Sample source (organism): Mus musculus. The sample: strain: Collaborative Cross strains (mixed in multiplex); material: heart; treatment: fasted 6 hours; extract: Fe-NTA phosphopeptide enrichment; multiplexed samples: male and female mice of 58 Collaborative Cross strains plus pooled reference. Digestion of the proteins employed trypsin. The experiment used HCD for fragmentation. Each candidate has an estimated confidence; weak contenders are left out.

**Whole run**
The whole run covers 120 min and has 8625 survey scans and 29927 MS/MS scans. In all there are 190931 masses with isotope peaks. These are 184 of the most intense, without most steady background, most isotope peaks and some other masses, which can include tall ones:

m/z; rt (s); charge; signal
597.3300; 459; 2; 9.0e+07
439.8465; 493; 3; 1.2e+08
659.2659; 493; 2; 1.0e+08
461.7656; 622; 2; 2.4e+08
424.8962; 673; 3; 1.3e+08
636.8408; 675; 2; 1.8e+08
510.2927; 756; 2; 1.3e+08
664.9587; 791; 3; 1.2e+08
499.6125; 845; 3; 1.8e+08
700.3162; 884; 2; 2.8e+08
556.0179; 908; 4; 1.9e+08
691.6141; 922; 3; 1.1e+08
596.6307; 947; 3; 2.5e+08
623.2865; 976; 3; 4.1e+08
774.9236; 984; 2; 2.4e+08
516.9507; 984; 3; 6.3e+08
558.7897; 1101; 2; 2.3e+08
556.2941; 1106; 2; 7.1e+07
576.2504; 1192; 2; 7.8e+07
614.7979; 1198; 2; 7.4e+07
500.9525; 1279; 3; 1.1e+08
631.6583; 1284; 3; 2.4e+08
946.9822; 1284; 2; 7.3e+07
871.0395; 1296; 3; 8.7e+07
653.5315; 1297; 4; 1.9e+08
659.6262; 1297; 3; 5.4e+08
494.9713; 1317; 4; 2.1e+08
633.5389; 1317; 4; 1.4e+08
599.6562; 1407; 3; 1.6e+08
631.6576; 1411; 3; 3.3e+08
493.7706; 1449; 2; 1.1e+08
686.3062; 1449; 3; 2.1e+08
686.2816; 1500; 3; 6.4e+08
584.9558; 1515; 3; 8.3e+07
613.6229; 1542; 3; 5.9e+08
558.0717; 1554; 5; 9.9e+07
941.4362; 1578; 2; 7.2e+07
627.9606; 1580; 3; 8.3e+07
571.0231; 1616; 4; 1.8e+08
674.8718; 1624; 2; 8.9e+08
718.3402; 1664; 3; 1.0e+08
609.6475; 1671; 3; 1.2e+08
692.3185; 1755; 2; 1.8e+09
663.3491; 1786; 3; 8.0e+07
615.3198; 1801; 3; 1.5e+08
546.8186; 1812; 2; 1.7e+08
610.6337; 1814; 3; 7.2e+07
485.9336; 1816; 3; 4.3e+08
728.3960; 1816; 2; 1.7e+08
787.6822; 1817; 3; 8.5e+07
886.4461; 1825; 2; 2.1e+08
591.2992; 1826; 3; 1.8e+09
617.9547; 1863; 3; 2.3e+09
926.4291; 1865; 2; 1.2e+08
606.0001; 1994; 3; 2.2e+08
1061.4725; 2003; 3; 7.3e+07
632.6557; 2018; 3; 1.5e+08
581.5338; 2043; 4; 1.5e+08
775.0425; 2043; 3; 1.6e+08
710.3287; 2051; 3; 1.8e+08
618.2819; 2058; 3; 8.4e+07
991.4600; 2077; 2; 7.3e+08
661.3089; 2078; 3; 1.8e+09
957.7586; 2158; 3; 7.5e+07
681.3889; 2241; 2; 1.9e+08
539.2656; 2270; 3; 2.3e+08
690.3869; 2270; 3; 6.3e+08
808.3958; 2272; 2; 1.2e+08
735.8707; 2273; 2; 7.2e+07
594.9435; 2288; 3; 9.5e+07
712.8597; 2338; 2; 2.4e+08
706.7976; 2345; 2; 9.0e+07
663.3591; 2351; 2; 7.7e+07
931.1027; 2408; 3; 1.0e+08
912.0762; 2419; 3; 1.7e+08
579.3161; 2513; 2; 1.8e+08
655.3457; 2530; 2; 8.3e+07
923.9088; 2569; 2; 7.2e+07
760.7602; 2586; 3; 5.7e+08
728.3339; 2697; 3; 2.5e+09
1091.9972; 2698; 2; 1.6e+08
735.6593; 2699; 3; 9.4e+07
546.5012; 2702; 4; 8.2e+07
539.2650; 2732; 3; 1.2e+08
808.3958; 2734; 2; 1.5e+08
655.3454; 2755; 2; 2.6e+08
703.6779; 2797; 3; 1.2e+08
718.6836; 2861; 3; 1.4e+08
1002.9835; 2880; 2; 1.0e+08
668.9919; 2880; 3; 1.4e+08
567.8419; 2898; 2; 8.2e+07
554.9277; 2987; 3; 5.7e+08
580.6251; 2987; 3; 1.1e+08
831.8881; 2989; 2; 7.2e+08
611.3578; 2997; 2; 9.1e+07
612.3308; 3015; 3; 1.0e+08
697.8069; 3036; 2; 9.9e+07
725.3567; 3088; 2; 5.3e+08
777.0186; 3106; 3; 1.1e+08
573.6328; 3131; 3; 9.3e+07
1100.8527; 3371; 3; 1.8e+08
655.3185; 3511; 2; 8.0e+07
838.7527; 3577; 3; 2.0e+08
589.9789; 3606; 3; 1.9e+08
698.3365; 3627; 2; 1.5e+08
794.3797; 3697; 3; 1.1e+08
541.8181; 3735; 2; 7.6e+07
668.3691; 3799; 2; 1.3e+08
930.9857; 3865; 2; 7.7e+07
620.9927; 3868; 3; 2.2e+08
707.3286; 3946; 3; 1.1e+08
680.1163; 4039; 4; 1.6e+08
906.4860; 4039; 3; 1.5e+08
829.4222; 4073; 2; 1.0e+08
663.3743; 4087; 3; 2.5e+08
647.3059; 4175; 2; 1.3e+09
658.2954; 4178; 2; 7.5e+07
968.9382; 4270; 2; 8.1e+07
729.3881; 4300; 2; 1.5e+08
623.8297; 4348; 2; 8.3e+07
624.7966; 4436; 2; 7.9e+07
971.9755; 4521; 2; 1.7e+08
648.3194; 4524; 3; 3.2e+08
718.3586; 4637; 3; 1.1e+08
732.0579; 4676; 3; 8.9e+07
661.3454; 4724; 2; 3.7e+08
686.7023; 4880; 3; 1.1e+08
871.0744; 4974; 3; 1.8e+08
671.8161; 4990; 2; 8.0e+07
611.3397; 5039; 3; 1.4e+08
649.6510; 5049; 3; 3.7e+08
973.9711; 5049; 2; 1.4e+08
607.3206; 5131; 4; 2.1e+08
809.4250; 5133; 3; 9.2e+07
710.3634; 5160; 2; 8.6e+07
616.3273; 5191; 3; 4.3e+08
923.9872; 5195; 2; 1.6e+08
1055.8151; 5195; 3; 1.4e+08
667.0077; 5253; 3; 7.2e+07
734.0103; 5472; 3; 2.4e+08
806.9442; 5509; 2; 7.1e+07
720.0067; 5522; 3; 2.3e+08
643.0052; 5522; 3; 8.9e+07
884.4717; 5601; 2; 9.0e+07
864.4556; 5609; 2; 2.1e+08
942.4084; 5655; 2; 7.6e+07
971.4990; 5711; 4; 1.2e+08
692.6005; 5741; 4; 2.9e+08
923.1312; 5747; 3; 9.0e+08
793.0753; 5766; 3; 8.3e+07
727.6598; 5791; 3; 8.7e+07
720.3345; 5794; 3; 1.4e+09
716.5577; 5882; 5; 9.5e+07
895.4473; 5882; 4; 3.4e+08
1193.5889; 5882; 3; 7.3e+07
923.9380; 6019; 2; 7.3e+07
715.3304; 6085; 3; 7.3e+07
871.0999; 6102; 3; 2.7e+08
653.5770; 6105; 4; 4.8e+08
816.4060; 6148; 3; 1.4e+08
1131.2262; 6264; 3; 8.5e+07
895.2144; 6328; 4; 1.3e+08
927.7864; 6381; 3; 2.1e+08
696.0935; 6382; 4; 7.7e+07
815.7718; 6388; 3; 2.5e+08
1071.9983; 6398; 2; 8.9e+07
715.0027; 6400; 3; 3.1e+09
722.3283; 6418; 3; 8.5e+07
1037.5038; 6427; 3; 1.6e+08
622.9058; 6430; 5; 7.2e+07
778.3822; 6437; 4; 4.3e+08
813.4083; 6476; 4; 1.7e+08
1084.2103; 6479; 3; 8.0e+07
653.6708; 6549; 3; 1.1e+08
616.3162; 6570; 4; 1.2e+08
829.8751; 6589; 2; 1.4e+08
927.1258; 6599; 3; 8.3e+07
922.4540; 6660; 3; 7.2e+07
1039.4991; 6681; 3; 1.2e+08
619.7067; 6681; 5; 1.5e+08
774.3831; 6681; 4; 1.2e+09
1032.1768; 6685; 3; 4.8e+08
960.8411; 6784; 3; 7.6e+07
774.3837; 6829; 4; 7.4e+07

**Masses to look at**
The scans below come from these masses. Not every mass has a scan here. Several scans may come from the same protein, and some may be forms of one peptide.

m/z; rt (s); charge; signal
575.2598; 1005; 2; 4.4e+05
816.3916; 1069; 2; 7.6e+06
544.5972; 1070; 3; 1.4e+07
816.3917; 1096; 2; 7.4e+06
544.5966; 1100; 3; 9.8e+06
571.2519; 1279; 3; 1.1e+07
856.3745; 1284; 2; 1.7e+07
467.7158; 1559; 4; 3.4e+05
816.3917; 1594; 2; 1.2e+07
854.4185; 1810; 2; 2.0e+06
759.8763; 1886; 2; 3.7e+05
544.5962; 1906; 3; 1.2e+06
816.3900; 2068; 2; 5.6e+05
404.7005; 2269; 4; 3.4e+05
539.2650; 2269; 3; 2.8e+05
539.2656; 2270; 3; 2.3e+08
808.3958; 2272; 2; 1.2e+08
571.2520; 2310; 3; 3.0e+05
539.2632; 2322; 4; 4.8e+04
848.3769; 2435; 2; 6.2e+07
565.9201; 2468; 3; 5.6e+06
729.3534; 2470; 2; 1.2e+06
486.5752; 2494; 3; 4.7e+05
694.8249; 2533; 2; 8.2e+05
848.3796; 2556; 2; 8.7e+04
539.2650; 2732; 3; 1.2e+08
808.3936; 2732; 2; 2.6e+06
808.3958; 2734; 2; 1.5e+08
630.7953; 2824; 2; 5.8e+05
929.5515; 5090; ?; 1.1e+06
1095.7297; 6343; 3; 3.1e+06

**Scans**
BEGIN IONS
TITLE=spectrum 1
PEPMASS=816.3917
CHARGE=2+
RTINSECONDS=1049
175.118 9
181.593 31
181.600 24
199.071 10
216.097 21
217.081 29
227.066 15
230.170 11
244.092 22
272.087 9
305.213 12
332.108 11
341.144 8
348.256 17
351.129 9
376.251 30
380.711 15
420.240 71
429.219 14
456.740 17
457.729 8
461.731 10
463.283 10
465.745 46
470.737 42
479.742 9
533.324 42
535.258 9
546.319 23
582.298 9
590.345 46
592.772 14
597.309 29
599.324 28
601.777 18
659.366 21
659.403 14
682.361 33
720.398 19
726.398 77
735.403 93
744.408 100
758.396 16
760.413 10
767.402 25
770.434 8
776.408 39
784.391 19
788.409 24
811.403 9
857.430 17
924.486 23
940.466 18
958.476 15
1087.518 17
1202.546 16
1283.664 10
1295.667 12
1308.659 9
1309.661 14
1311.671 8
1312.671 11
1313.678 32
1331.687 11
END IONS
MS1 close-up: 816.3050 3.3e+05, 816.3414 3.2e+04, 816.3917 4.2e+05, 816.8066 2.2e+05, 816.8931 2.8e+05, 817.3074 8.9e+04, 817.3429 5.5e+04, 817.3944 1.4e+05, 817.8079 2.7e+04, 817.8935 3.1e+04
Top candidate: [TMTpro]-AST[Phospho]IEM[Oxidation]PQQAR (confidence 90%)
Peak identities: 175.118: y1, 305.213: cleaved tag, 348.256: a1, 376.251: b1, 463.283: b2, 546.319: b3-H3PO4, 582.298: y5-NH3, 599.324: y5, 659.403: b4-H3PO4, 682.361: y6-CH4SO, 767.402: precursor-H3PO4++, 784.391: precursor-CH4SO++, 811.403: y7-CH4SO, 924.486: y8-CH4SO

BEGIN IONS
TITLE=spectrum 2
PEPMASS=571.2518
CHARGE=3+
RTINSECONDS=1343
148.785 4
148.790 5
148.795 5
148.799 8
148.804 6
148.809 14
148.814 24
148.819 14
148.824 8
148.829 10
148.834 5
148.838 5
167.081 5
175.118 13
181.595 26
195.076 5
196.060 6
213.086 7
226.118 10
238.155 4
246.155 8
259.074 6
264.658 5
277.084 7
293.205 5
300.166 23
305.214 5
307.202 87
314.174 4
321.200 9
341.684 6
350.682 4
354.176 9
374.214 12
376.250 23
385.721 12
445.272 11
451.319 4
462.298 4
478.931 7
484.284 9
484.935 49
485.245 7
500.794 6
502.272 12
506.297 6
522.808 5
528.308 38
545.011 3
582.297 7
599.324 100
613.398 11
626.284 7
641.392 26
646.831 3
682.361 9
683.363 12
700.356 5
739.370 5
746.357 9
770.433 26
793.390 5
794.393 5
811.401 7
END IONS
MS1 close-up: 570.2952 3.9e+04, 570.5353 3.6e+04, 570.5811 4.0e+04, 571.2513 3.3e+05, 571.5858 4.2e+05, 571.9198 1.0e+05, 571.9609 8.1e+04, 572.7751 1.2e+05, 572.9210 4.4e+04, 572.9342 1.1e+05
Against scan 1, the neutral mass is about 79.96 Da heavier. The peaks in common include that scan's b1, y1 and y5.
Top candidate: [TMTpro]-AS[Phospho]T[Phospho]IEM[Oxidation]PQQAR (confidence 99%)
Peak identities: 175.118: y1, 246.155: y2, 300.166: y5++, 305.214: cleaved tag, 354.176: int. PQQ, 374.214: y3, 376.250: b1, 445.272: b2-H3PO4, 485.245: y4-NH3, 502.272: y4, 582.297: y5-NH3, 599.324: y5, 626.284: b3-H3PO4, 682.361: y6-CH4SO, 739.370: b4-H3PO4, 746.357: y6, 811.401: y7-CH4SO

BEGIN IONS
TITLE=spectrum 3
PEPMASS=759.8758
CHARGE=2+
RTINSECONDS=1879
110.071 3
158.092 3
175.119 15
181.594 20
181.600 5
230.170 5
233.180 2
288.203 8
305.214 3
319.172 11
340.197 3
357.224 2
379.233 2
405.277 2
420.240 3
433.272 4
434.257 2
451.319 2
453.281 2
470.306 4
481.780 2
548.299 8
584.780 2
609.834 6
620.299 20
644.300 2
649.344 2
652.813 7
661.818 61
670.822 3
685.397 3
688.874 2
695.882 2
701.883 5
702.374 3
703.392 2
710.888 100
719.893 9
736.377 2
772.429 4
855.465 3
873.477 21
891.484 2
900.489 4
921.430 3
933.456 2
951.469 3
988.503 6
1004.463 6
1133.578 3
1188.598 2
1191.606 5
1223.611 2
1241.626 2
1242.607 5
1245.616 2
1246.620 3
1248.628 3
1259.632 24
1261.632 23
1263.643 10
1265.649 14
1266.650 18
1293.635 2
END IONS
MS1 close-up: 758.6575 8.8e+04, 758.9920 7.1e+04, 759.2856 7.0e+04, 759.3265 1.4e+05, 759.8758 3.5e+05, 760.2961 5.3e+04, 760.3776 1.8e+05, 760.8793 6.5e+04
Top candidate: [TMTpro]-QDTSSQLS[Phospho]LR (confidence 99%)
Peak identities: 158.092: y1-NH3, 175.119: y1, 288.203: y2, 305.214: cleaved tag, 357.224: y3-H3PO4, 405.277: a1, 433.272: b1, 470.306: y4-H3PO4, 548.299: b2, 649.344: b3, 685.397: y6-H3PO4, 710.888: precursor-H3PO4++, 736.377: b4, 772.429: y7-H3PO4, 873.477: y8-H3PO4, 933.456: b6-H2O, 951.469: b6, 988.503: y9-H3PO4, 1133.578: b8-H3PO4

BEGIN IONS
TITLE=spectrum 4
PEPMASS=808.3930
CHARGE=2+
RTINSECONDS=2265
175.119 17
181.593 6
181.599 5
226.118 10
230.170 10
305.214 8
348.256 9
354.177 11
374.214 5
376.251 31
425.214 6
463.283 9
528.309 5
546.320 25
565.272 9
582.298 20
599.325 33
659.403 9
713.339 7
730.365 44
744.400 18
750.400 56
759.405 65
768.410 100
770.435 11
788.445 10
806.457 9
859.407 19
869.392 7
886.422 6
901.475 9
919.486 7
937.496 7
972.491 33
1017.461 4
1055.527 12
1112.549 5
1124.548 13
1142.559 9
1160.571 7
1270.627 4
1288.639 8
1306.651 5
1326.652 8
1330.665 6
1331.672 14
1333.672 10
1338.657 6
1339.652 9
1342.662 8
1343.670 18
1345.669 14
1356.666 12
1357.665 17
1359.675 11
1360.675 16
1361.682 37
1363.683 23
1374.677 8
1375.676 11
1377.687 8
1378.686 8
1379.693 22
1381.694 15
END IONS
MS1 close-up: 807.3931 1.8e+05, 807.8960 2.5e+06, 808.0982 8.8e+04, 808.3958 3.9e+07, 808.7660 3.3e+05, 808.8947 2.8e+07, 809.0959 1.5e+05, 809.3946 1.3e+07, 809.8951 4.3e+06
Compared with scan 1, this peptide measures about 16.00 Da lighter. Shared peaks include that scan's b1, b2, y1 and y5.
Top candidate: [TMTpro]-AST[Phospho]IEMPQQAR (confidence 99%)
Peak identities: 175.119: y1, 305.214: cleaved tag, 348.256: a1, 354.177: int. PQQ, 374.214: y3, 376.251: b1, 425.214: int. PQQA, 463.283: b2, 546.320: b3-H3PO4, 582.298: y5-NH3, 599.325: y5, 659.403: b4-H3PO4, 713.339: y6-NH3, 730.365: y6, 759.405: precursor-H3PO4++, 788.445: b5-H3PO4, 859.407: y7, 886.422: b5, 919.486: b6-H3PO4, 972.491: y8, 1017.461: b6, 1055.527: y9-H3PO4, 1142.559: y10-H3PO4

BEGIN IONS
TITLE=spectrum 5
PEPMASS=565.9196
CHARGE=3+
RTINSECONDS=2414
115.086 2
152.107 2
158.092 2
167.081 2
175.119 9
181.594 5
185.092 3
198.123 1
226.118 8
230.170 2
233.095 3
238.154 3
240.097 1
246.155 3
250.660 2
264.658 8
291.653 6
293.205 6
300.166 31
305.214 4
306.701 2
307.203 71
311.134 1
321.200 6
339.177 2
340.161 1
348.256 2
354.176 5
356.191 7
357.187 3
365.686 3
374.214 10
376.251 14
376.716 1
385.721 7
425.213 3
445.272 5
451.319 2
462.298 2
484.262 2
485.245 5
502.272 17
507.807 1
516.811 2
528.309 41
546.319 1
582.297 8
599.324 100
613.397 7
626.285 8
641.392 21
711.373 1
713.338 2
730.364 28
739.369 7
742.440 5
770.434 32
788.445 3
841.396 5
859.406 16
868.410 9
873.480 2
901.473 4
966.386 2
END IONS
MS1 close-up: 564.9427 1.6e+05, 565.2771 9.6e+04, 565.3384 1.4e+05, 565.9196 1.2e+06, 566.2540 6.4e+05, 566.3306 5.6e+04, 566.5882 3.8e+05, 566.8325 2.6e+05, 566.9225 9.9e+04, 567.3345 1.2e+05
Against scan 4, the neutral mass is about 79.97 Da heavier. Recurring here: scan 4's b1, y1, y3, y5, y6 and y7. Moved by the same mass: that scan's b5 to 966.386.
Top candidate: [TMTpro]-AS[Phospho]T[Phospho]IEMPQQAR (confidence 99%)
Peak identities: 158.092: y1-NH3, 175.119: y1, 198.123: int. PQ-CO, 226.118: int. PQ, 246.155: y2, 291.653: y5-NH3++, 300.166: y5++, 305.214: cleaved tag, 348.256: a1, 354.176: int. PQQ, 357.187: y3-NH3, 365.686: y6++, 374.214: y3, 376.251: b1, 425.213: int. PQQA, 445.272: b2-H3PO4, 484.262: y4-H2O, 485.245: y4-NH3, 502.272: y4, 582.297: y5-NH3, 599.324: y5, 626.285: b3-H3PO4, 713.338: y6-NH3, 730.364: y6, 739.369: b4-H3PO4, 841.396: y7-H2O, 859.406: y7, 868.410: b5-H3PO4, 966.386: b5

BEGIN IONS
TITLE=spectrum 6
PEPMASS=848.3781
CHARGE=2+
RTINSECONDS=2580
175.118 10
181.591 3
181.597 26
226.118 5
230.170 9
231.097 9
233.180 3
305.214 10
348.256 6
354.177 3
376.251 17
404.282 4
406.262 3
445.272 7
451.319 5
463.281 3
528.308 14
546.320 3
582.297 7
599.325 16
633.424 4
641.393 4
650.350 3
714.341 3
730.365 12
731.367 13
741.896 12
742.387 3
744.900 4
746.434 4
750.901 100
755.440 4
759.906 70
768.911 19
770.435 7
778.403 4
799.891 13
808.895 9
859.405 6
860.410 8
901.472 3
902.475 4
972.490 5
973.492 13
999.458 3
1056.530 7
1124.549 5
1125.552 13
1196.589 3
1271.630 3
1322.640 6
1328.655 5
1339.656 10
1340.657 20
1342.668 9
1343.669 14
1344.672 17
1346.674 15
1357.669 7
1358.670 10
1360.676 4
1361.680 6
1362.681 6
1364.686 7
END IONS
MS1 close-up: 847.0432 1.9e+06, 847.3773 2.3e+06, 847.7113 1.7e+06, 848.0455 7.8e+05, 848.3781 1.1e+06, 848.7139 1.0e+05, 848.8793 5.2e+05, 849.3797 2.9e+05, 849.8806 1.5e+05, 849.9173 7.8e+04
Same neutral mass as scan 5, in a different charge state, but 3 min later. Shared peaks include scan 5's b1, y1, y5, y6 and y7.
Top candidate: [TMTpro]-AS[Phospho]T[Phospho]IEMPQQAR (confidence 90%)
Peak identities: 175.118: y1, 305.214: cleaved tag, 348.256: a1, 376.251: b1, 445.272: b2-H3PO4, 582.297: y5-NH3, 599.325: y5, 730.365: y6, 859.405: y7, 972.490: y8, 999.458: b6-H3PO4

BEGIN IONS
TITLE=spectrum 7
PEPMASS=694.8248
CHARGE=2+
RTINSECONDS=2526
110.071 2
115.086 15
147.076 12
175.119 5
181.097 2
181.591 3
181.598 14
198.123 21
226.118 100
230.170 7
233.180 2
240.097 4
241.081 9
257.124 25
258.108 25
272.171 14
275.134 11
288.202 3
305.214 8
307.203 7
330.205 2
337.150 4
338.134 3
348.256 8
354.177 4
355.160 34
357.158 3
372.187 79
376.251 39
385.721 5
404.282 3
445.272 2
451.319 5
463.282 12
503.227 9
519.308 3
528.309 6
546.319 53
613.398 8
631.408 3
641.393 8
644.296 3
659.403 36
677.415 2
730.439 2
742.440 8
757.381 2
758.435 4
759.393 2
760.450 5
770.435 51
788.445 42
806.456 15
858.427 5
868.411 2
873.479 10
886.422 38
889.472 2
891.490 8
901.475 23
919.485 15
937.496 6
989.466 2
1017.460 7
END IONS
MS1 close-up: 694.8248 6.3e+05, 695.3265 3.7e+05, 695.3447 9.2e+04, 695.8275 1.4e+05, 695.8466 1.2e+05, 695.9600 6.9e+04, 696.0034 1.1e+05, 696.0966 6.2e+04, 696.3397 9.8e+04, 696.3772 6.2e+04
Relative to scan 4, the neutral mass is about 227.14 Da lighter. Recurring here: that scan's b1, b2, b5 and b6. Shifted by that mass: scan 4's y3 to 147.076 (y1 here), y5 to 372.187 (y3 here), y6 to 503.227 (y4 here).
Top candidate: [TMTpro]-AST[Phospho]IEMPQQ (confidence 98%)
Peak identities: 147.076: y1, 198.123: int. PQ-CO, 226.118: int. PQ, 257.124: y2-H2O, 258.108: y2-NH3, 275.134: y2, 305.214: cleaved tag, 348.256: a1, 354.177: y3-H2O, 355.160: y3-NH3, 357.158: int. MPQ, 372.187: y3, 376.251: b1, 445.272: b2-H2O, 463.282: b2, 503.227: y4, 546.319: b3-H3PO4, 644.296: b3, 659.403: b4-H3PO4, 757.381: b4, 788.445: b5-H3PO4, 858.427: a5, 868.411: b5-H2O, 886.422: b5, 919.485: b6-H3PO4, 989.466: a6, 1017.460: b6

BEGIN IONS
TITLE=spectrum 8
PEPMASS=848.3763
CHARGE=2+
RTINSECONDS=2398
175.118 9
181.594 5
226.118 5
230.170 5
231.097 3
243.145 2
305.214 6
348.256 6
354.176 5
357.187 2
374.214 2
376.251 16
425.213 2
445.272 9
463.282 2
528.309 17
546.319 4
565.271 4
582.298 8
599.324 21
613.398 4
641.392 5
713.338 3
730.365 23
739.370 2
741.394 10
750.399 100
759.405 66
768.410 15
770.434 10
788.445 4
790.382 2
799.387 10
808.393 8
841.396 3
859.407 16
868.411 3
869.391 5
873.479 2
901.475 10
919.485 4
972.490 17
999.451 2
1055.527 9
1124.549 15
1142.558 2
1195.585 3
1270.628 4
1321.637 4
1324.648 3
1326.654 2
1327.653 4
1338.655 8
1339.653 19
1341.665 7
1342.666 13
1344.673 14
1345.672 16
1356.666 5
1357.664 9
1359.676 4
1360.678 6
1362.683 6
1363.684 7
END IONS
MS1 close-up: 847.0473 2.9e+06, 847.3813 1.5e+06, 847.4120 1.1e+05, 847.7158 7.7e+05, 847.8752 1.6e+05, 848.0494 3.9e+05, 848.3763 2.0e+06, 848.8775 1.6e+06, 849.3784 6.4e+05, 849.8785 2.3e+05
Same neutral mass as scan 5, in a different charge state and at about the same time. Shared peaks include scan 5's b1, y1, y3, y5, y6 and y7.
Top candidate: [TMTpro]-AS[Phospho]T[Phospho]IEMPQQAR (confidence 99%)
Peak identities: 175.118: y1, 305.214: cleaved tag, 348.256: a1, 354.176: int. PQQ, 357.187: y3-NH3, 374.214: y3, 376.251: b1, 425.213: int. PQQA, 445.272: b2-H3PO4, 582.298: y5-NH3, 599.324: y5, 713.338: y6-NH3, 730.365: y6, 739.370: b4-H3PO4, 799.387: precursor-H3PO4++, 841.396: y7-H2O, 859.407: y7, 868.411: b5-H3PO4, 972.490: y8, 999.451: b6-H3PO4, 1055.527: y9-H3PO4

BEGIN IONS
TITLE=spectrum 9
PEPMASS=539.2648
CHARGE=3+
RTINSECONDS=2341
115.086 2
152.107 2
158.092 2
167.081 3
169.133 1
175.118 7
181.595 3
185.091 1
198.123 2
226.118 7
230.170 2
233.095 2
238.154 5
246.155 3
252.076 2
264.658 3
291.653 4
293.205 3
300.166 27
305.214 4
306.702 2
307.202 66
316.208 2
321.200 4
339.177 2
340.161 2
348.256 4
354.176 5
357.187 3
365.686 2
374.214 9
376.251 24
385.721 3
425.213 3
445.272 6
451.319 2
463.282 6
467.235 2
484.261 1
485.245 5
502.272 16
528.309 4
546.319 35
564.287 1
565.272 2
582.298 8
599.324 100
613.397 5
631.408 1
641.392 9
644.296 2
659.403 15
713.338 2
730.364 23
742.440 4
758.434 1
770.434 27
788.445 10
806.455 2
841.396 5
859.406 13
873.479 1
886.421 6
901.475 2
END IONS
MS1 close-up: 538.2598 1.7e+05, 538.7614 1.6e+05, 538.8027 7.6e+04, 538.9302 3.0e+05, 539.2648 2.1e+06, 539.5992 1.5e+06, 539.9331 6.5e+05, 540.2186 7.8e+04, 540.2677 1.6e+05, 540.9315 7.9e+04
The same neutral mass as scan 4, at another charge. The peaks in common include that scan's b1, b2, b5, y1, y3, y5, y6 and y7.
Top candidate: [TMTpro]-AST[Phospho]IEMPQQAR (confidence 85%); [TMTpro]-AS[Phospho]TIEMPQQAR (confidence 15%)
These differ only in where the modification sits.
Peak identities (top candidate): 158.092: y1-NH3, 175.118: y1, 198.123: int. PQ-CO, 226.118: int. PQ, 246.155: y2, 291.653: y5-NH3++, 300.166: y5++, 305.214: cleaved tag, 348.256: a1, 354.176: int. PQQ, 357.187: y3-NH3, 365.686: y6++, 374.214: y3, 376.251: b1, 425.213: int. PQQA, 445.272: b2-H2O, 463.282: b2, 484.261: y4-H2O, 485.245: y4-NH3, 502.272: y4, 546.319: b3-H3PO4, 582.298: y5-NH3, 599.324: y5, 644.296: b3, 659.403: b4-H3PO4, 713.338: y6-NH3, 730.364: y6, 788.445: b5-H3PO4, 841.396: y7-H2O, 859.406: y7, 886.421: b5

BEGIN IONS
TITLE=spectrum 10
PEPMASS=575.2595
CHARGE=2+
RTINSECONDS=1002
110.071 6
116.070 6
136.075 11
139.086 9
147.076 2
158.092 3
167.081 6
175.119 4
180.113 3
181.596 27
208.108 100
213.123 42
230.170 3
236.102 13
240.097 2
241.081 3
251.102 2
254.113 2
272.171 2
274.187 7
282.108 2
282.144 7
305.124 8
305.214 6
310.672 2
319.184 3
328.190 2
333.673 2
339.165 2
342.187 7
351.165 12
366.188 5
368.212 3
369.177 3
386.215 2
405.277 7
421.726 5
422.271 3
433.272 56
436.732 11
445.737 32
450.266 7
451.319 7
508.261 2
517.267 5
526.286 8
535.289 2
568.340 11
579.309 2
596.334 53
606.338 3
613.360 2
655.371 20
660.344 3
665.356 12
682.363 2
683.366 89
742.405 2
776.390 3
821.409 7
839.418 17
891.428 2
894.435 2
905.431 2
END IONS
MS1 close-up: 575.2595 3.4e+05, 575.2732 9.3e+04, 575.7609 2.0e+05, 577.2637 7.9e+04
Top candidate: [TMTpro]-QYSSS[Phospho]PP (confidence 65%); [TMTpro]-QYSS[Phospho]SPP (confidence 30%)
These differ only in where the modification sits.
Peak identities (top candidate): 116.070: y1, 136.075: immonium Y, 213.123: y2, 251.102: int. YS, 282.144: y3-H3PO4, 305.214: cleaved tag, 369.177: y4-H3PO4, 405.277: a1, 433.272: b1, 568.340: a2, 579.309: b2-NH3, 596.334: b2, 655.371: a3, 665.356: b3-H2O, 683.366: b3, 839.418: b5-H3PO4

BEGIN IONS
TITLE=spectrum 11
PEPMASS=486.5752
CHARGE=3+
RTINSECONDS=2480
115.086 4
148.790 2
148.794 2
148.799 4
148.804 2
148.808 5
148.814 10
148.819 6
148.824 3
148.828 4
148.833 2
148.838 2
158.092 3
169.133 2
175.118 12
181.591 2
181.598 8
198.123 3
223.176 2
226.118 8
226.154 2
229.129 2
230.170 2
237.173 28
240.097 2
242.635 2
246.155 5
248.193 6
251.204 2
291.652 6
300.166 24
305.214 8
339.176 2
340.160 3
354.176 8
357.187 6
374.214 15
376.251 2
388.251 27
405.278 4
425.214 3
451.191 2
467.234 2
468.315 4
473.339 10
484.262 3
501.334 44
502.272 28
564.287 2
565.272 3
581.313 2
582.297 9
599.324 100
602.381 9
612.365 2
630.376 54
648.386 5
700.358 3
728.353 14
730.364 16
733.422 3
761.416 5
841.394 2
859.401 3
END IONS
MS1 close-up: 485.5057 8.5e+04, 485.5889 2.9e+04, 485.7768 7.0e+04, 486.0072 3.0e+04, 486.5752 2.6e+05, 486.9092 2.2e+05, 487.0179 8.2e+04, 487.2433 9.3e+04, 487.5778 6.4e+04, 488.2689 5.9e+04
Relative to scan 4, the neutral mass is about 158.07 Da lighter. The peaks in common include that scan's y1, y3 and y6. Moved by the same mass: scan 4's b5 to 728.353 (b3 here), b6 to 859.401 (b4 here).
Top candidate: [TMTpro]-T[Phospho]IEMPQQAR (confidence 99%)
Peak identities: 158.092: y1-NH3, 175.118: y1, 198.123: int. PQ-CO, 226.118: int. PQ, 229.129: y2-NH3, 246.155: y2, 291.652: y5-NH3++, 300.166: y5++, 305.214: cleaved tag, 354.176: int. PQQ, 357.187: y3-NH3, 374.214: y3, 425.214: int. PQQA, 484.262: y4-H2O, 501.334: b2-H3PO4, 502.272: y4, 582.297: y5-NH3, 630.376: b3-H3PO4, 700.358: a3, 728.353: b3, 730.364: y6, 761.416: b4-H3PO4, 859.401: b4

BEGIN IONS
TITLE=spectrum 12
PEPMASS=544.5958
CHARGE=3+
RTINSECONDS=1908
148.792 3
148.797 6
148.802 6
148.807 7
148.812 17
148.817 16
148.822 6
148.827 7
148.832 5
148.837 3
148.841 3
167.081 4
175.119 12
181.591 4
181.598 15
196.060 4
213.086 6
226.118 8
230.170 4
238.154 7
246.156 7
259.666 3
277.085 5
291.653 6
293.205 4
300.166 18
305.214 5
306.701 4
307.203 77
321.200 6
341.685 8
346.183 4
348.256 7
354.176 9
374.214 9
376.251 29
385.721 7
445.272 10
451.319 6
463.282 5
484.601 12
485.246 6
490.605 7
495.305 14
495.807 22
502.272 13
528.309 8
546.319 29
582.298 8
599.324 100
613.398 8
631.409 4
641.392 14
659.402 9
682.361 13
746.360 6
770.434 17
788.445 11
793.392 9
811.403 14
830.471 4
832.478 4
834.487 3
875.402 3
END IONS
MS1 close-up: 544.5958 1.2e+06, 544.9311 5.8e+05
The same neutral mass as scan 1, at another charge, but 14 min later. The peaks in common include scan 1's b1, b2, y1 and y5.
Top candidate: [TMTpro]-AST[Phospho]IEM[Oxidation]PQQAR (confidence 90%); [TMTpro]-AS[Phospho]TIEM[Oxidation]PQQAR (confidence 10%)
These differ only in where the modification sits.
Peak identities (top candidate): 175.119: y1, 226.118: int. PQ, 246.156: y2, 277.085: int. EM[Oxidation], 291.653: y5-NH3++, 300.166: y5++, 305.214: cleaved tag, 348.256: a1, 354.176: int. PQQ, 374.214: y3, 376.251: b1, 445.272: b2-H2O, 463.282: b2, 485.246: y4-NH3, 502.272: y4, 546.319: b3-H3PO4, 582.298: y5-NH3, 599.324: y5, 659.402: b4-H3PO4, 682.361: y6-CH4SO, 746.360: y6, 788.445: b5-H3PO4, 811.403: y7-CH4SO, 875.402: y7

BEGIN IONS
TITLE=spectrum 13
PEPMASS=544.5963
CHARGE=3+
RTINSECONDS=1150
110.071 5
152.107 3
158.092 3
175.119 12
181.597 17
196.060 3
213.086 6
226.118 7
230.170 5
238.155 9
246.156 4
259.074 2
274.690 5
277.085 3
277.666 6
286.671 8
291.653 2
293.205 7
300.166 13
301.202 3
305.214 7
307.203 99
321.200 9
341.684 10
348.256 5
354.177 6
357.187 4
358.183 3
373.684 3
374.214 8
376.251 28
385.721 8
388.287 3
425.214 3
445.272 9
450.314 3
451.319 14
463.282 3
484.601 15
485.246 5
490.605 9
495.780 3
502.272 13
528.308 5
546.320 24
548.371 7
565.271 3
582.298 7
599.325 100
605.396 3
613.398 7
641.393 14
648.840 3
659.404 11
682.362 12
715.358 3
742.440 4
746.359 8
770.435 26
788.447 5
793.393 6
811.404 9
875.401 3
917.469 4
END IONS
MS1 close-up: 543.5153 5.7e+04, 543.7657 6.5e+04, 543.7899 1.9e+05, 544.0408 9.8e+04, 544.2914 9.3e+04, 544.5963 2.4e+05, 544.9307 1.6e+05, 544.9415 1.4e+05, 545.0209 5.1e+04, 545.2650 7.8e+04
Same precursor as scan 12, but 13 min earlier. The peaks in common include that scan's y1, y2, y3, y4, y5, y5++, y6 and y7.
Top candidate: [TMTpro]-AST[Phospho]IEM[Oxidation]PQQAR (confidence 85%); [TMTpro]-AS[Phospho]TIEM[Oxidation]PQQAR (confidence 15%)
These differ only in where the modification sits.
Peak identities (top candidate): 158.092: y1-NH3, 175.119: y1, 226.118: int. PQ, 246.156: y2, 259.074: int. EM[Oxidation]-H2O, 277.085: int. EM[Oxidation], 291.653: y5-NH3++, 300.166: y5++, 305.214: cleaved tag, 341.684: y6-CH4SO++, 348.256: a1, 354.177: int. PQQ, 357.187: y3-NH3, 373.684: y6++, 374.214: y3, 376.251: b1, 425.214: int. PQQA, 445.272: b2-H2O, 463.282: b2, 485.246: y4-NH3, 502.272: y4, 546.320: b3-H3PO4, 582.298: y5-NH3, 599.325: y5, 659.404: b4-H3PO4, 682.362: y6-CH4SO, 746.359: y6, 788.447: b5-H3PO4, 811.404: y7-CH4SO, 875.401: y7

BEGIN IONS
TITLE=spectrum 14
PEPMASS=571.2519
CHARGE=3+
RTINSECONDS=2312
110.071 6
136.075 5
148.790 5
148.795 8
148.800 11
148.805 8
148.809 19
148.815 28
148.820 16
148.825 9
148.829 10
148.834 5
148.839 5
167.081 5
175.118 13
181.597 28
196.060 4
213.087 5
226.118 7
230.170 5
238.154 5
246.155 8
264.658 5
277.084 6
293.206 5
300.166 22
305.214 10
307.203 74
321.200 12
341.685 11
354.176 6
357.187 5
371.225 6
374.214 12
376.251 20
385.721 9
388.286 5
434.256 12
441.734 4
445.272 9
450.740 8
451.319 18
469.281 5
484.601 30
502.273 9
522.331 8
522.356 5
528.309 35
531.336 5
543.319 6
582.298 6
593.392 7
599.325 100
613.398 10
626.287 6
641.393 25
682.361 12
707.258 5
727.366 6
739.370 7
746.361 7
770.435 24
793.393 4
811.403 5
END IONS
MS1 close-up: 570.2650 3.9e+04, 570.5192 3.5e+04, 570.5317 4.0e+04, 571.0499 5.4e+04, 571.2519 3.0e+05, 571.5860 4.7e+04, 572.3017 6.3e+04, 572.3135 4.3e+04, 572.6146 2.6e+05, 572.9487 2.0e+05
Same precursor as scan 2, but 16 min later. The peaks in common include scan 2's b1, y1, y2, y3, y4, y5, y5++ and y6.
Top candidate: [TMTpro]-AS[Phospho]T[Phospho]IEM[Oxidation]PQQAR (confidence 99%)
Peak identities: 175.118: y1, 246.155: y2, 300.166: y5++, 305.214: cleaved tag, 354.176: int. PQQ, 357.187: y3-NH3, 374.214: y3, 376.251: b1, 445.272: b2-H3PO4, 502.273: y4, 582.298: y5-NH3, 599.325: y5, 626.287: b3-H3PO4, 682.361: y6-CH4SO, 739.370: b4-H3PO4, 746.361: y6, 811.403: y7-CH4SO

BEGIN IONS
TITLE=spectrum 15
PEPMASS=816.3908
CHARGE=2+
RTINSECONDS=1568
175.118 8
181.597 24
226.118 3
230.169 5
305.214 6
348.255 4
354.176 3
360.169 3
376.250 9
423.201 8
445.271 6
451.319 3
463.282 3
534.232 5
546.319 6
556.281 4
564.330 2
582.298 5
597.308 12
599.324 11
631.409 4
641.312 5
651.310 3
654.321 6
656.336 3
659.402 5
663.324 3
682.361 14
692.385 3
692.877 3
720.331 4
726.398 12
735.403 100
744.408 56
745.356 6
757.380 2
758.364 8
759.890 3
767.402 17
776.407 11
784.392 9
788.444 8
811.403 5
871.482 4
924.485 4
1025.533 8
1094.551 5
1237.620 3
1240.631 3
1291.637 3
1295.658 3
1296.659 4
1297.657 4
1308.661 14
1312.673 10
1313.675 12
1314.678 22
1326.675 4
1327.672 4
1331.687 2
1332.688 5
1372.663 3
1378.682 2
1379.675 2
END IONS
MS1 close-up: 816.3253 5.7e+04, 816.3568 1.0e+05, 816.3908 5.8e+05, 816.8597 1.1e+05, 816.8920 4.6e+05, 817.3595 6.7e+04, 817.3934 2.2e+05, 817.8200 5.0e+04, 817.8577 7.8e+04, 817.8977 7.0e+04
Same neutral mass as scan 13, at another charge, but 7 min later. Shared peaks include that scan's b1, b2, y1 and y5.
Top candidate: [TMTpro]-AST[Phospho]IEM[Oxidation]PQQAR (confidence 75%); [TMTpro]-AS[Phospho]TIEM[Oxidation]PQQAR (confidence 20%)
These differ only in where the modification sits.
Peak identities (top candidate): 175.118: y1, 305.214: cleaved tag, 348.255: a1, 376.250: b1, 445.271: b2-H2O, 463.282: b2, 546.319: b3-H3PO4, 582.298: y5-NH3, 599.324: y5, 659.402: b4-H3PO4, 682.361: y6-CH4SO, 757.380: b4, 767.402: precursor-H3PO4++, 784.392: precursor-CH4SO++, 788.444: b5-H3PO4, 811.403: y7-CH4SO, 924.485: y8-CH4SO

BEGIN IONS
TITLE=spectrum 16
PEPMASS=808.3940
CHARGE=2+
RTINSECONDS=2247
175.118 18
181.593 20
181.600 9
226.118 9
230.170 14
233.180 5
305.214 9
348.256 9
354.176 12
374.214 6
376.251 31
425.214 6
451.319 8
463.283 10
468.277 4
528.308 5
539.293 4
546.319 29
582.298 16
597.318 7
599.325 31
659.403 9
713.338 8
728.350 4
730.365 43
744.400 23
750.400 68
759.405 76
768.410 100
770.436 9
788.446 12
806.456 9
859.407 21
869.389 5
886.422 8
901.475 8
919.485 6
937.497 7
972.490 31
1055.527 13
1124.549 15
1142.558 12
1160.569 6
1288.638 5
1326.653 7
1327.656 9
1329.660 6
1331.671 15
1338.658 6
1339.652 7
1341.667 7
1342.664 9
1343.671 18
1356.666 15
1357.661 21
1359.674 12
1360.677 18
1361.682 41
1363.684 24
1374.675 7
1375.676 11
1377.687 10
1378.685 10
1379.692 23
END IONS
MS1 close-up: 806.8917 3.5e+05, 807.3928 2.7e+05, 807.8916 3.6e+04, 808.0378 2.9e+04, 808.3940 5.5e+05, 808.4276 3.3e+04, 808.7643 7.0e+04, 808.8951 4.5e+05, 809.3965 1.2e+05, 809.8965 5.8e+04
Same neutral mass as scan 9, in a different charge state, but 2 min earlier. Shared peaks include scan 9's b1, b2, b5, y1, y3, y5, y6 and y7.
Top candidate: [TMTpro]-AST[Phospho]IEMPQQAR (confidence 99%)
Peak identities: 175.118: y1, 305.214: cleaved tag, 348.256: a1, 354.176: int. PQQ, 374.214: y3, 376.251: b1, 425.214: int. PQQA, 463.283: b2, 546.319: b3-H3PO4, 582.298: y5-NH3, 599.325: y5, 659.403: b4-H3PO4, 713.338: y6-NH3, 730.365: y6, 759.405: precursor-H3PO4++, 788.446: b5-H3PO4, 859.407: y7, 886.422: b5, 919.485: b6-H3PO4, 972.490: y8, 1055.527: y9-H3PO4, 1142.558: y10-H3PO4

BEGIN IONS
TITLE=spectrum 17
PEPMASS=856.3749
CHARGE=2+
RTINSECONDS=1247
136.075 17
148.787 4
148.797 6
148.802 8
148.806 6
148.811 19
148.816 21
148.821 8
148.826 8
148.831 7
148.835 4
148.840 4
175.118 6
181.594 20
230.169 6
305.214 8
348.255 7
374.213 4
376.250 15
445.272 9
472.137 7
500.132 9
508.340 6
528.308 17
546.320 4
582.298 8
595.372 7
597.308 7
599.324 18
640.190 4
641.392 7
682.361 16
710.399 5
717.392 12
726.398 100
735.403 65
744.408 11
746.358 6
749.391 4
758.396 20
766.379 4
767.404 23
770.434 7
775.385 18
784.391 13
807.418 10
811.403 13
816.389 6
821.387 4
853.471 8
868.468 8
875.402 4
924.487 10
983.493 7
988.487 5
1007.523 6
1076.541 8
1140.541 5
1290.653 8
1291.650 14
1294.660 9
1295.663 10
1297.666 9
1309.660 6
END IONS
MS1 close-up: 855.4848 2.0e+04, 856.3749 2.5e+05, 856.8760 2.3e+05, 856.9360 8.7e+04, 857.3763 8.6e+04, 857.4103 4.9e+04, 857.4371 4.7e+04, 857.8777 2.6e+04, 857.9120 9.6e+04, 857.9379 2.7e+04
The same neutral mass as scan 14, at another charge, but 18 min earlier. Shared peaks include that scan's b1, y1, y3, y5 and y6.
Top candidate: [TMTpro]-AS[Phospho]T[Phospho]IEM[Oxidation]PQQAR (confidence 90%)
Peak identities: 175.118: y1, 305.214: cleaved tag, 348.255: a1, 374.213: y3, 376.250: b1, 445.272: b2-H3PO4, 582.298: y5-NH3, 599.324: y5, 682.361: y6-CH4SO, 746.358: y6, 811.403: y7-CH4SO, 875.402: y7, 924.487: y8-CH4SO, 988.487: y8

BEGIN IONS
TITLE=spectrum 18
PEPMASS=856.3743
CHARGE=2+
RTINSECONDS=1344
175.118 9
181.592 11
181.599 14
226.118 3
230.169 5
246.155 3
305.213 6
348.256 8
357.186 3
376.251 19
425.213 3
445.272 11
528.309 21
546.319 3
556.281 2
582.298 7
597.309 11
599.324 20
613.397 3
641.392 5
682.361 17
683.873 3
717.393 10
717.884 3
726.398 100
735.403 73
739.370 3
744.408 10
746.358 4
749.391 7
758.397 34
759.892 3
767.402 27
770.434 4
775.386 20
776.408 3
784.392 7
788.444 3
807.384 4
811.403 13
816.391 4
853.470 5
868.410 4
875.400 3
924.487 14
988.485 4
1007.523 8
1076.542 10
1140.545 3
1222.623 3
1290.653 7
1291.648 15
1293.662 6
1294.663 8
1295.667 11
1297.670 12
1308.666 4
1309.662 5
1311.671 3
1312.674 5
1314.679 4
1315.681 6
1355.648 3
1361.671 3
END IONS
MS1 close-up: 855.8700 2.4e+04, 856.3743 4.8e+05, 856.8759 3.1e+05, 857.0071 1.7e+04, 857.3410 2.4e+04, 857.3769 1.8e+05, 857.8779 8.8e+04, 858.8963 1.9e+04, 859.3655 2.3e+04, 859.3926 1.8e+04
The same neutral mass as scan 14, in a different charge state, but 16 min earlier. Recurring here: that scan's b1, y1, y2, y5 and y6.
Top candidate: [TMTpro]-AS[Phospho]T[Phospho]IEM[Oxidation]PQQAR (confidence 99%)
Peak identities: 175.118: y1, 246.155: y2, 305.213: cleaved tag, 348.256: a1, 357.186: y3-NH3, 376.251: b1, 445.272: b2-H3PO4, 582.298: y5-NH3, 599.324: y5, 682.361: y6-CH4SO, 739.370: b4-H3PO4, 746.358: y6, 807.384: precursor-H3PO4++, 811.403: y7-CH4SO, 868.410: b5-H3PO4, 875.400: y7, 924.487: y8-CH4SO, 988.485: y8

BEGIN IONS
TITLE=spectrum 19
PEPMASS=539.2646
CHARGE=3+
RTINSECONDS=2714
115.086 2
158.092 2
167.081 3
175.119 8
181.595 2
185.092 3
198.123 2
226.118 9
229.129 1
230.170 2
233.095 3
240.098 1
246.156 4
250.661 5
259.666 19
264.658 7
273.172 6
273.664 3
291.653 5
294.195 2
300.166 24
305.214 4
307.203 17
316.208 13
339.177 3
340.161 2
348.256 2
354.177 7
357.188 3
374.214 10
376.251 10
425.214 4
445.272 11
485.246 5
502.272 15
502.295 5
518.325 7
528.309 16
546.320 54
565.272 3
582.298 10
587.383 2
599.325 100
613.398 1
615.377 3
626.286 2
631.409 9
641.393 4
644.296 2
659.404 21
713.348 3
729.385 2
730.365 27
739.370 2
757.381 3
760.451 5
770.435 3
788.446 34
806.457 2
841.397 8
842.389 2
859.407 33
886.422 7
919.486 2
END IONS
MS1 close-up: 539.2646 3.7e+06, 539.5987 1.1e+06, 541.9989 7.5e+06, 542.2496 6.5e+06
The same neutral mass as scan 4, in a different charge state, but 7 min later. A modification may sit on another residue here, which would move the fragments between the two sites. The peaks in common include that scan's b1, b5, y1, y3, y5, y6 and y7.
Top candidate: [TMTpro]-AS[Phospho]TIEMPQQAR (confidence 98%)
Peak identities: 158.092: y1-NH3, 175.119: y1, 198.123: int. PQ-CO, 226.118: int. PQ, 229.129: y2-NH3, 246.156: y2, 291.653: y5-NH3++, 300.166: y5++, 305.214: cleaved tag, 348.256: a1, 354.177: int. PQQ, 357.188: y3-NH3, 374.214: y3, 376.251: b1, 425.214: int. PQQA, 445.272: b2-H3PO4, 485.246: y4-NH3, 502.272: y4, 546.320: b3-H3PO4, 582.298: y5-NH3, 599.325: y5, 626.286: b3-H2O, 644.296: b3, 659.404: b4-H3PO4, 729.385: a4, 730.365: y6, 739.370: b4-H2O, 757.381: b4, 788.446: b5-H3PO4, 841.397: y7-H2O, 842.389: y7-NH3, 859.407: y7, 886.422: b5, 919.486: b6-H3PO4

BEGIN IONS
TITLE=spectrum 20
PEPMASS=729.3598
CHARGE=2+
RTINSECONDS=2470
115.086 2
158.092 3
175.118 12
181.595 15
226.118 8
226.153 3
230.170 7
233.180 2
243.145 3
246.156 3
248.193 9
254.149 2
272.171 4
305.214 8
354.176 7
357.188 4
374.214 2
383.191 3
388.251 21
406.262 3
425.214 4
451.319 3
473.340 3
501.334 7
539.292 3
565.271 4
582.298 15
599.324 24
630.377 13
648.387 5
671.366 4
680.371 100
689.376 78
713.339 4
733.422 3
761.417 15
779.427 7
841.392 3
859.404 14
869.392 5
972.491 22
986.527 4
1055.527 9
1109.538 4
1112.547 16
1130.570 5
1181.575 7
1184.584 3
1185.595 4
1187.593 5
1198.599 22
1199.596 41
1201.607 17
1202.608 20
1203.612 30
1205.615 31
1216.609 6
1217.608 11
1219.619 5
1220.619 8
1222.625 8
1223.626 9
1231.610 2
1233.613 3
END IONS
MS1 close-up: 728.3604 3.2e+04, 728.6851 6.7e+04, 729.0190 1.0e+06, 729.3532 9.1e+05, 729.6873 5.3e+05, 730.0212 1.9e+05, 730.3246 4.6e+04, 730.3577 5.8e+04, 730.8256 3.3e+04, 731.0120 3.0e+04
The same neutral mass as scan 11, in a different charge state and at about the same time. The peaks in common include scan 11's b4, y1, y2 and y3.
Top candidate: [TMTpro]-T[Phospho]IEMPQQAR (confidence 99%)
Peak identities: 158.092: y1-NH3, 175.118: y1, 246.156: y2, 305.214: cleaved tag, 354.176: int. PQQ, 357.188: y3-NH3, 374.214: y3, 425.214: int. PQQA, 501.334: b2-H3PO4, 582.298: y5-NH3, 630.377: b3-H3PO4, 680.371: precursor-H3PO4++, 713.339: y6-NH3, 761.417: b4-H3PO4, 841.392: b4-H2O, 859.404: b4, 972.491: y8, 986.527: b6-H3PO4

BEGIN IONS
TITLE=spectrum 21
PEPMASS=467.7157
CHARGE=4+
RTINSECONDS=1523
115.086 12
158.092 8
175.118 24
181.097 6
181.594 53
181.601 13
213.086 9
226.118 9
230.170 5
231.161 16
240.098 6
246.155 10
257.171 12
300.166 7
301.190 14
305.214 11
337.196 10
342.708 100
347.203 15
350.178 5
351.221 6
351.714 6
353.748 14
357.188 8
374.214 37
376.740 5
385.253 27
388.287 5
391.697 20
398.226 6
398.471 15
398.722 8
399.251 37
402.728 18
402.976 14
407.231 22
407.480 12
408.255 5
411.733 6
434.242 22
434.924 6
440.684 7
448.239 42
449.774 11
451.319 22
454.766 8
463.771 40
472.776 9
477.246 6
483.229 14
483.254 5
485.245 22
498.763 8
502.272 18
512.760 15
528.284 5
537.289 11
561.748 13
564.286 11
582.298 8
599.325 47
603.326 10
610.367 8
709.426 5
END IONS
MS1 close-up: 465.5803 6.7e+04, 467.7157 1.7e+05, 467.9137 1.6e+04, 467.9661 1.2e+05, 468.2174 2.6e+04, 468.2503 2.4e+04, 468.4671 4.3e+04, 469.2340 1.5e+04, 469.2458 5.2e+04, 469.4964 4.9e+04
Compared with scan 17, the neutral mass is about 156.10 Da heavier. Shared peaks include scan 17's y1, y3 and y5.
Top candidate: [TMTpro]-RAS[Phospho]T[Phospho]IEM[Oxidation]PQQAR (confidence 99%)
Peak identities: 158.092: y1-NH3, 175.118: y1, 231.161: b1++, 246.155: y2, 300.166: y5++, 301.190: b3-H3PO4++, 305.214: cleaved tag, 350.178: b3++, 357.188: y3-NH3, 374.214: y3, 391.697: b4-H3PO4++, 440.684: b4++, 448.239: b5-H3PO4++, 485.245: y4-NH3, 502.272: y4, 512.760: b6-H3PO4++, 561.748: b6++, 582.298: y5-NH3, 599.325: y5

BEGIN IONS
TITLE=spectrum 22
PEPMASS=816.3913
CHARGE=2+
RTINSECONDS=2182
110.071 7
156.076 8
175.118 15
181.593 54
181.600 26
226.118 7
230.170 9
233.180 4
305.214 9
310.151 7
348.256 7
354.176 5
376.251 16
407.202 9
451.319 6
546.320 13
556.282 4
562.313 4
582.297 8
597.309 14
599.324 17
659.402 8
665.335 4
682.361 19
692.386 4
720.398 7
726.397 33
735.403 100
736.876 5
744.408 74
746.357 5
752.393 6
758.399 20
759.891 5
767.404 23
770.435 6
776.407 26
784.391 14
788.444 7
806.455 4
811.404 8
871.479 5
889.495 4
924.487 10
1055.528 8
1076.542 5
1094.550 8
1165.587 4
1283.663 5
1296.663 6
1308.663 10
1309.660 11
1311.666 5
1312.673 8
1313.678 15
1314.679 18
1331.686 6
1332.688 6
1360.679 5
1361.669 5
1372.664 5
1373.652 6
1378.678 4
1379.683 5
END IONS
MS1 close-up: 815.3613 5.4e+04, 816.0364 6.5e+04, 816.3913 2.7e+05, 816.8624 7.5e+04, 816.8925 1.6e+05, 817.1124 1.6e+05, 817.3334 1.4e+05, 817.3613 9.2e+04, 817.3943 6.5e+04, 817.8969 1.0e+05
The same precursor as scan 1, but 19 min later. The peaks in common include that scan's b1, y1 and y5.
Top candidate: [TMTpro]-AST[Phospho]IEM[Oxidation]PQQAR (confidence 60%); [TMTpro]-AS[Phospho]TIEM[Oxidation]PQQAR (confidence 40%)
These differ only in where the modification sits.
Peak identities (top candidate): 175.118: y1, 305.214: cleaved tag, 348.256: a1, 376.251: b1, 546.320: b3-H3PO4, 582.297: y5-NH3, 599.324: y5, 659.402: b4-H3PO4, 682.361: y6-CH4SO, 746.357: y6, 767.404: precursor-H3PO4++, 784.391: precursor-CH4SO++, 788.444: b5-H3PO4, 811.404: y7-CH4SO, 924.487: y8-CH4SO

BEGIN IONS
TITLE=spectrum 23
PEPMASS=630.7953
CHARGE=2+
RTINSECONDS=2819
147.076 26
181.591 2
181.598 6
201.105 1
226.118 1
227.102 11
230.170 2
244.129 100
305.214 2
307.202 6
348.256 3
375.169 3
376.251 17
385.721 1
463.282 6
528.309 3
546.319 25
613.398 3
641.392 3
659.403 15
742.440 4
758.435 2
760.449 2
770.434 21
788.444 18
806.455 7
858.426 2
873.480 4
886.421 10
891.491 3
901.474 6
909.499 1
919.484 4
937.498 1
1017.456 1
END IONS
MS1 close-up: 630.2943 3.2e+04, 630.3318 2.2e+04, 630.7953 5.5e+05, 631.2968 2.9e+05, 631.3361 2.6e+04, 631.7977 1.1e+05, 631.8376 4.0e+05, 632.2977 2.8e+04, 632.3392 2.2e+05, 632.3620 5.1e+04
Against scan 7, the neutral mass is about 128.06 Da lighter. Recurring here: that scan's b1, b2, b5, b6 and y1. Moved by the same mass: that scan's y3 to 244.129 (y2 here), y4 to 375.169 (y3 here).
Top candidate: [TMTpro]-AST[Phospho]IEMPQ (confidence 98%)
Peak identities: 147.076: y1, 226.118: y2-H2O, 227.102: y2-NH3, 244.129: y2, 305.214: cleaved tag, 348.256: a1, 375.169: y3, 376.251: b1, 463.282: b2, 546.319: b3-H3PO4, 659.403: b4-H3PO4, 788.444: b5-H3PO4, 858.426: a5, 886.421: b5, 919.484: b6-H3PO4, 1017.456: b6

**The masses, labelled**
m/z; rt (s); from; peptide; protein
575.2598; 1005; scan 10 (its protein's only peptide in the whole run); [TMTpro]-QYSSS[Phospho]PP (site uncertain); Rufy3 (rests on one peptide)
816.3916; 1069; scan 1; [TMTpro]-AST[Phospho]IEM[Oxidation]PQQAR; Pln
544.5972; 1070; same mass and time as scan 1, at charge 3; [TMTpro]-AST[Phospho]IEM[Oxidation]PQQAR; Pln
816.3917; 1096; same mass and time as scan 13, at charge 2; [TMTpro]-AST[Phospho]IEM[Oxidation]PQQAR (site uncertain); Pln
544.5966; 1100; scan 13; [TMTpro]-AST[Phospho]IEM[Oxidation]PQQAR (site uncertain); Pln
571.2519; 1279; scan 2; [TMTpro]-AS[Phospho]T[Phospho]IEM[Oxidation]PQQAR; Pln
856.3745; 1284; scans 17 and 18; [TMTpro]-AS[Phospho]T[Phospho]IEM[Oxidation]PQQAR; Pln
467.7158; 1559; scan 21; [TMTpro]-RAS[Phospho]T[Phospho]IEM[Oxidation]PQQAR; Pln
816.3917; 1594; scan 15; [TMTpro]-AST[Phospho]IEM[Oxidation]PQQAR (site uncertain); Pln
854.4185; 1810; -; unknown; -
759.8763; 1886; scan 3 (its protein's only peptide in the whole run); [TMTpro]-QDTSSQLS[Phospho]LR; Mfsd2b (rests on one peptide)
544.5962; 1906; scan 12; [TMTpro]-AST[Phospho]IEM[Oxidation]PQQAR (site uncertain); Pln
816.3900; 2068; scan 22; [TMTpro]-AST[Phospho]IEM[Oxidation]PQQAR (site uncertain); Pln
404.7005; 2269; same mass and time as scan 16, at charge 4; [TMTpro]-AST[Phospho]IEMPQQAR; Pln
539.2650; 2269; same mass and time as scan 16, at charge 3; [TMTpro]-AST[Phospho]IEMPQQAR; Pln
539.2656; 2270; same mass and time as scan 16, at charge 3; [TMTpro]-AST[Phospho]IEMPQQAR; Pln
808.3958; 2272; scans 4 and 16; [TMTpro]-AST[Phospho]IEMPQQAR; Pln
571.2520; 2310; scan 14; [TMTpro]-AS[Phospho]T[Phospho]IEM[Oxidation]PQQAR; Pln
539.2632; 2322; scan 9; [TMTpro]-AST[Phospho]IEMPQQAR (site uncertain); Pln
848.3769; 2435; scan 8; [TMTpro]-AS[Phospho]T[Phospho]IEMPQQAR; Pln
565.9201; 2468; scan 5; [TMTpro]-AS[Phospho]T[Phospho]IEMPQQAR; Pln
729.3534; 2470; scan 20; [TMTpro]-T[Phospho]IEMPQQAR; Pln
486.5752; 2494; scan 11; [TMTpro]-T[Phospho]IEMPQQAR; Pln
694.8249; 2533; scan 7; [TMTpro]-AST[Phospho]IEMPQQ; Pln
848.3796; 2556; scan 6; [TMTpro]-AS[Phospho]T[Phospho]IEMPQQAR; Pln
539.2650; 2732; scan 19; [TMTpro]-AS[Phospho]TIEMPQQAR; Pln
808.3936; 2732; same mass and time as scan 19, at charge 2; [TMTpro]-AS[Phospho]TIEMPQQAR; Pln
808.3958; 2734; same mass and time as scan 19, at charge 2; [TMTpro]-AS[Phospho]TIEMPQQAR; Pln
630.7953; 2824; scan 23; [TMTpro]-AST[Phospho]IEMPQ; Pln
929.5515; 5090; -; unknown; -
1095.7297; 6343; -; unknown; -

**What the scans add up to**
- Scans 1, 2, 4, 5, 6, 7, 8, 9, 11, 12, 13, 14, 15, 16, 17, 18, 19, 20, 21, 22 and 23: 5 peptides of Phospholamban (Pln, P61014). These scans cover residues 14-25 of its 52 residues.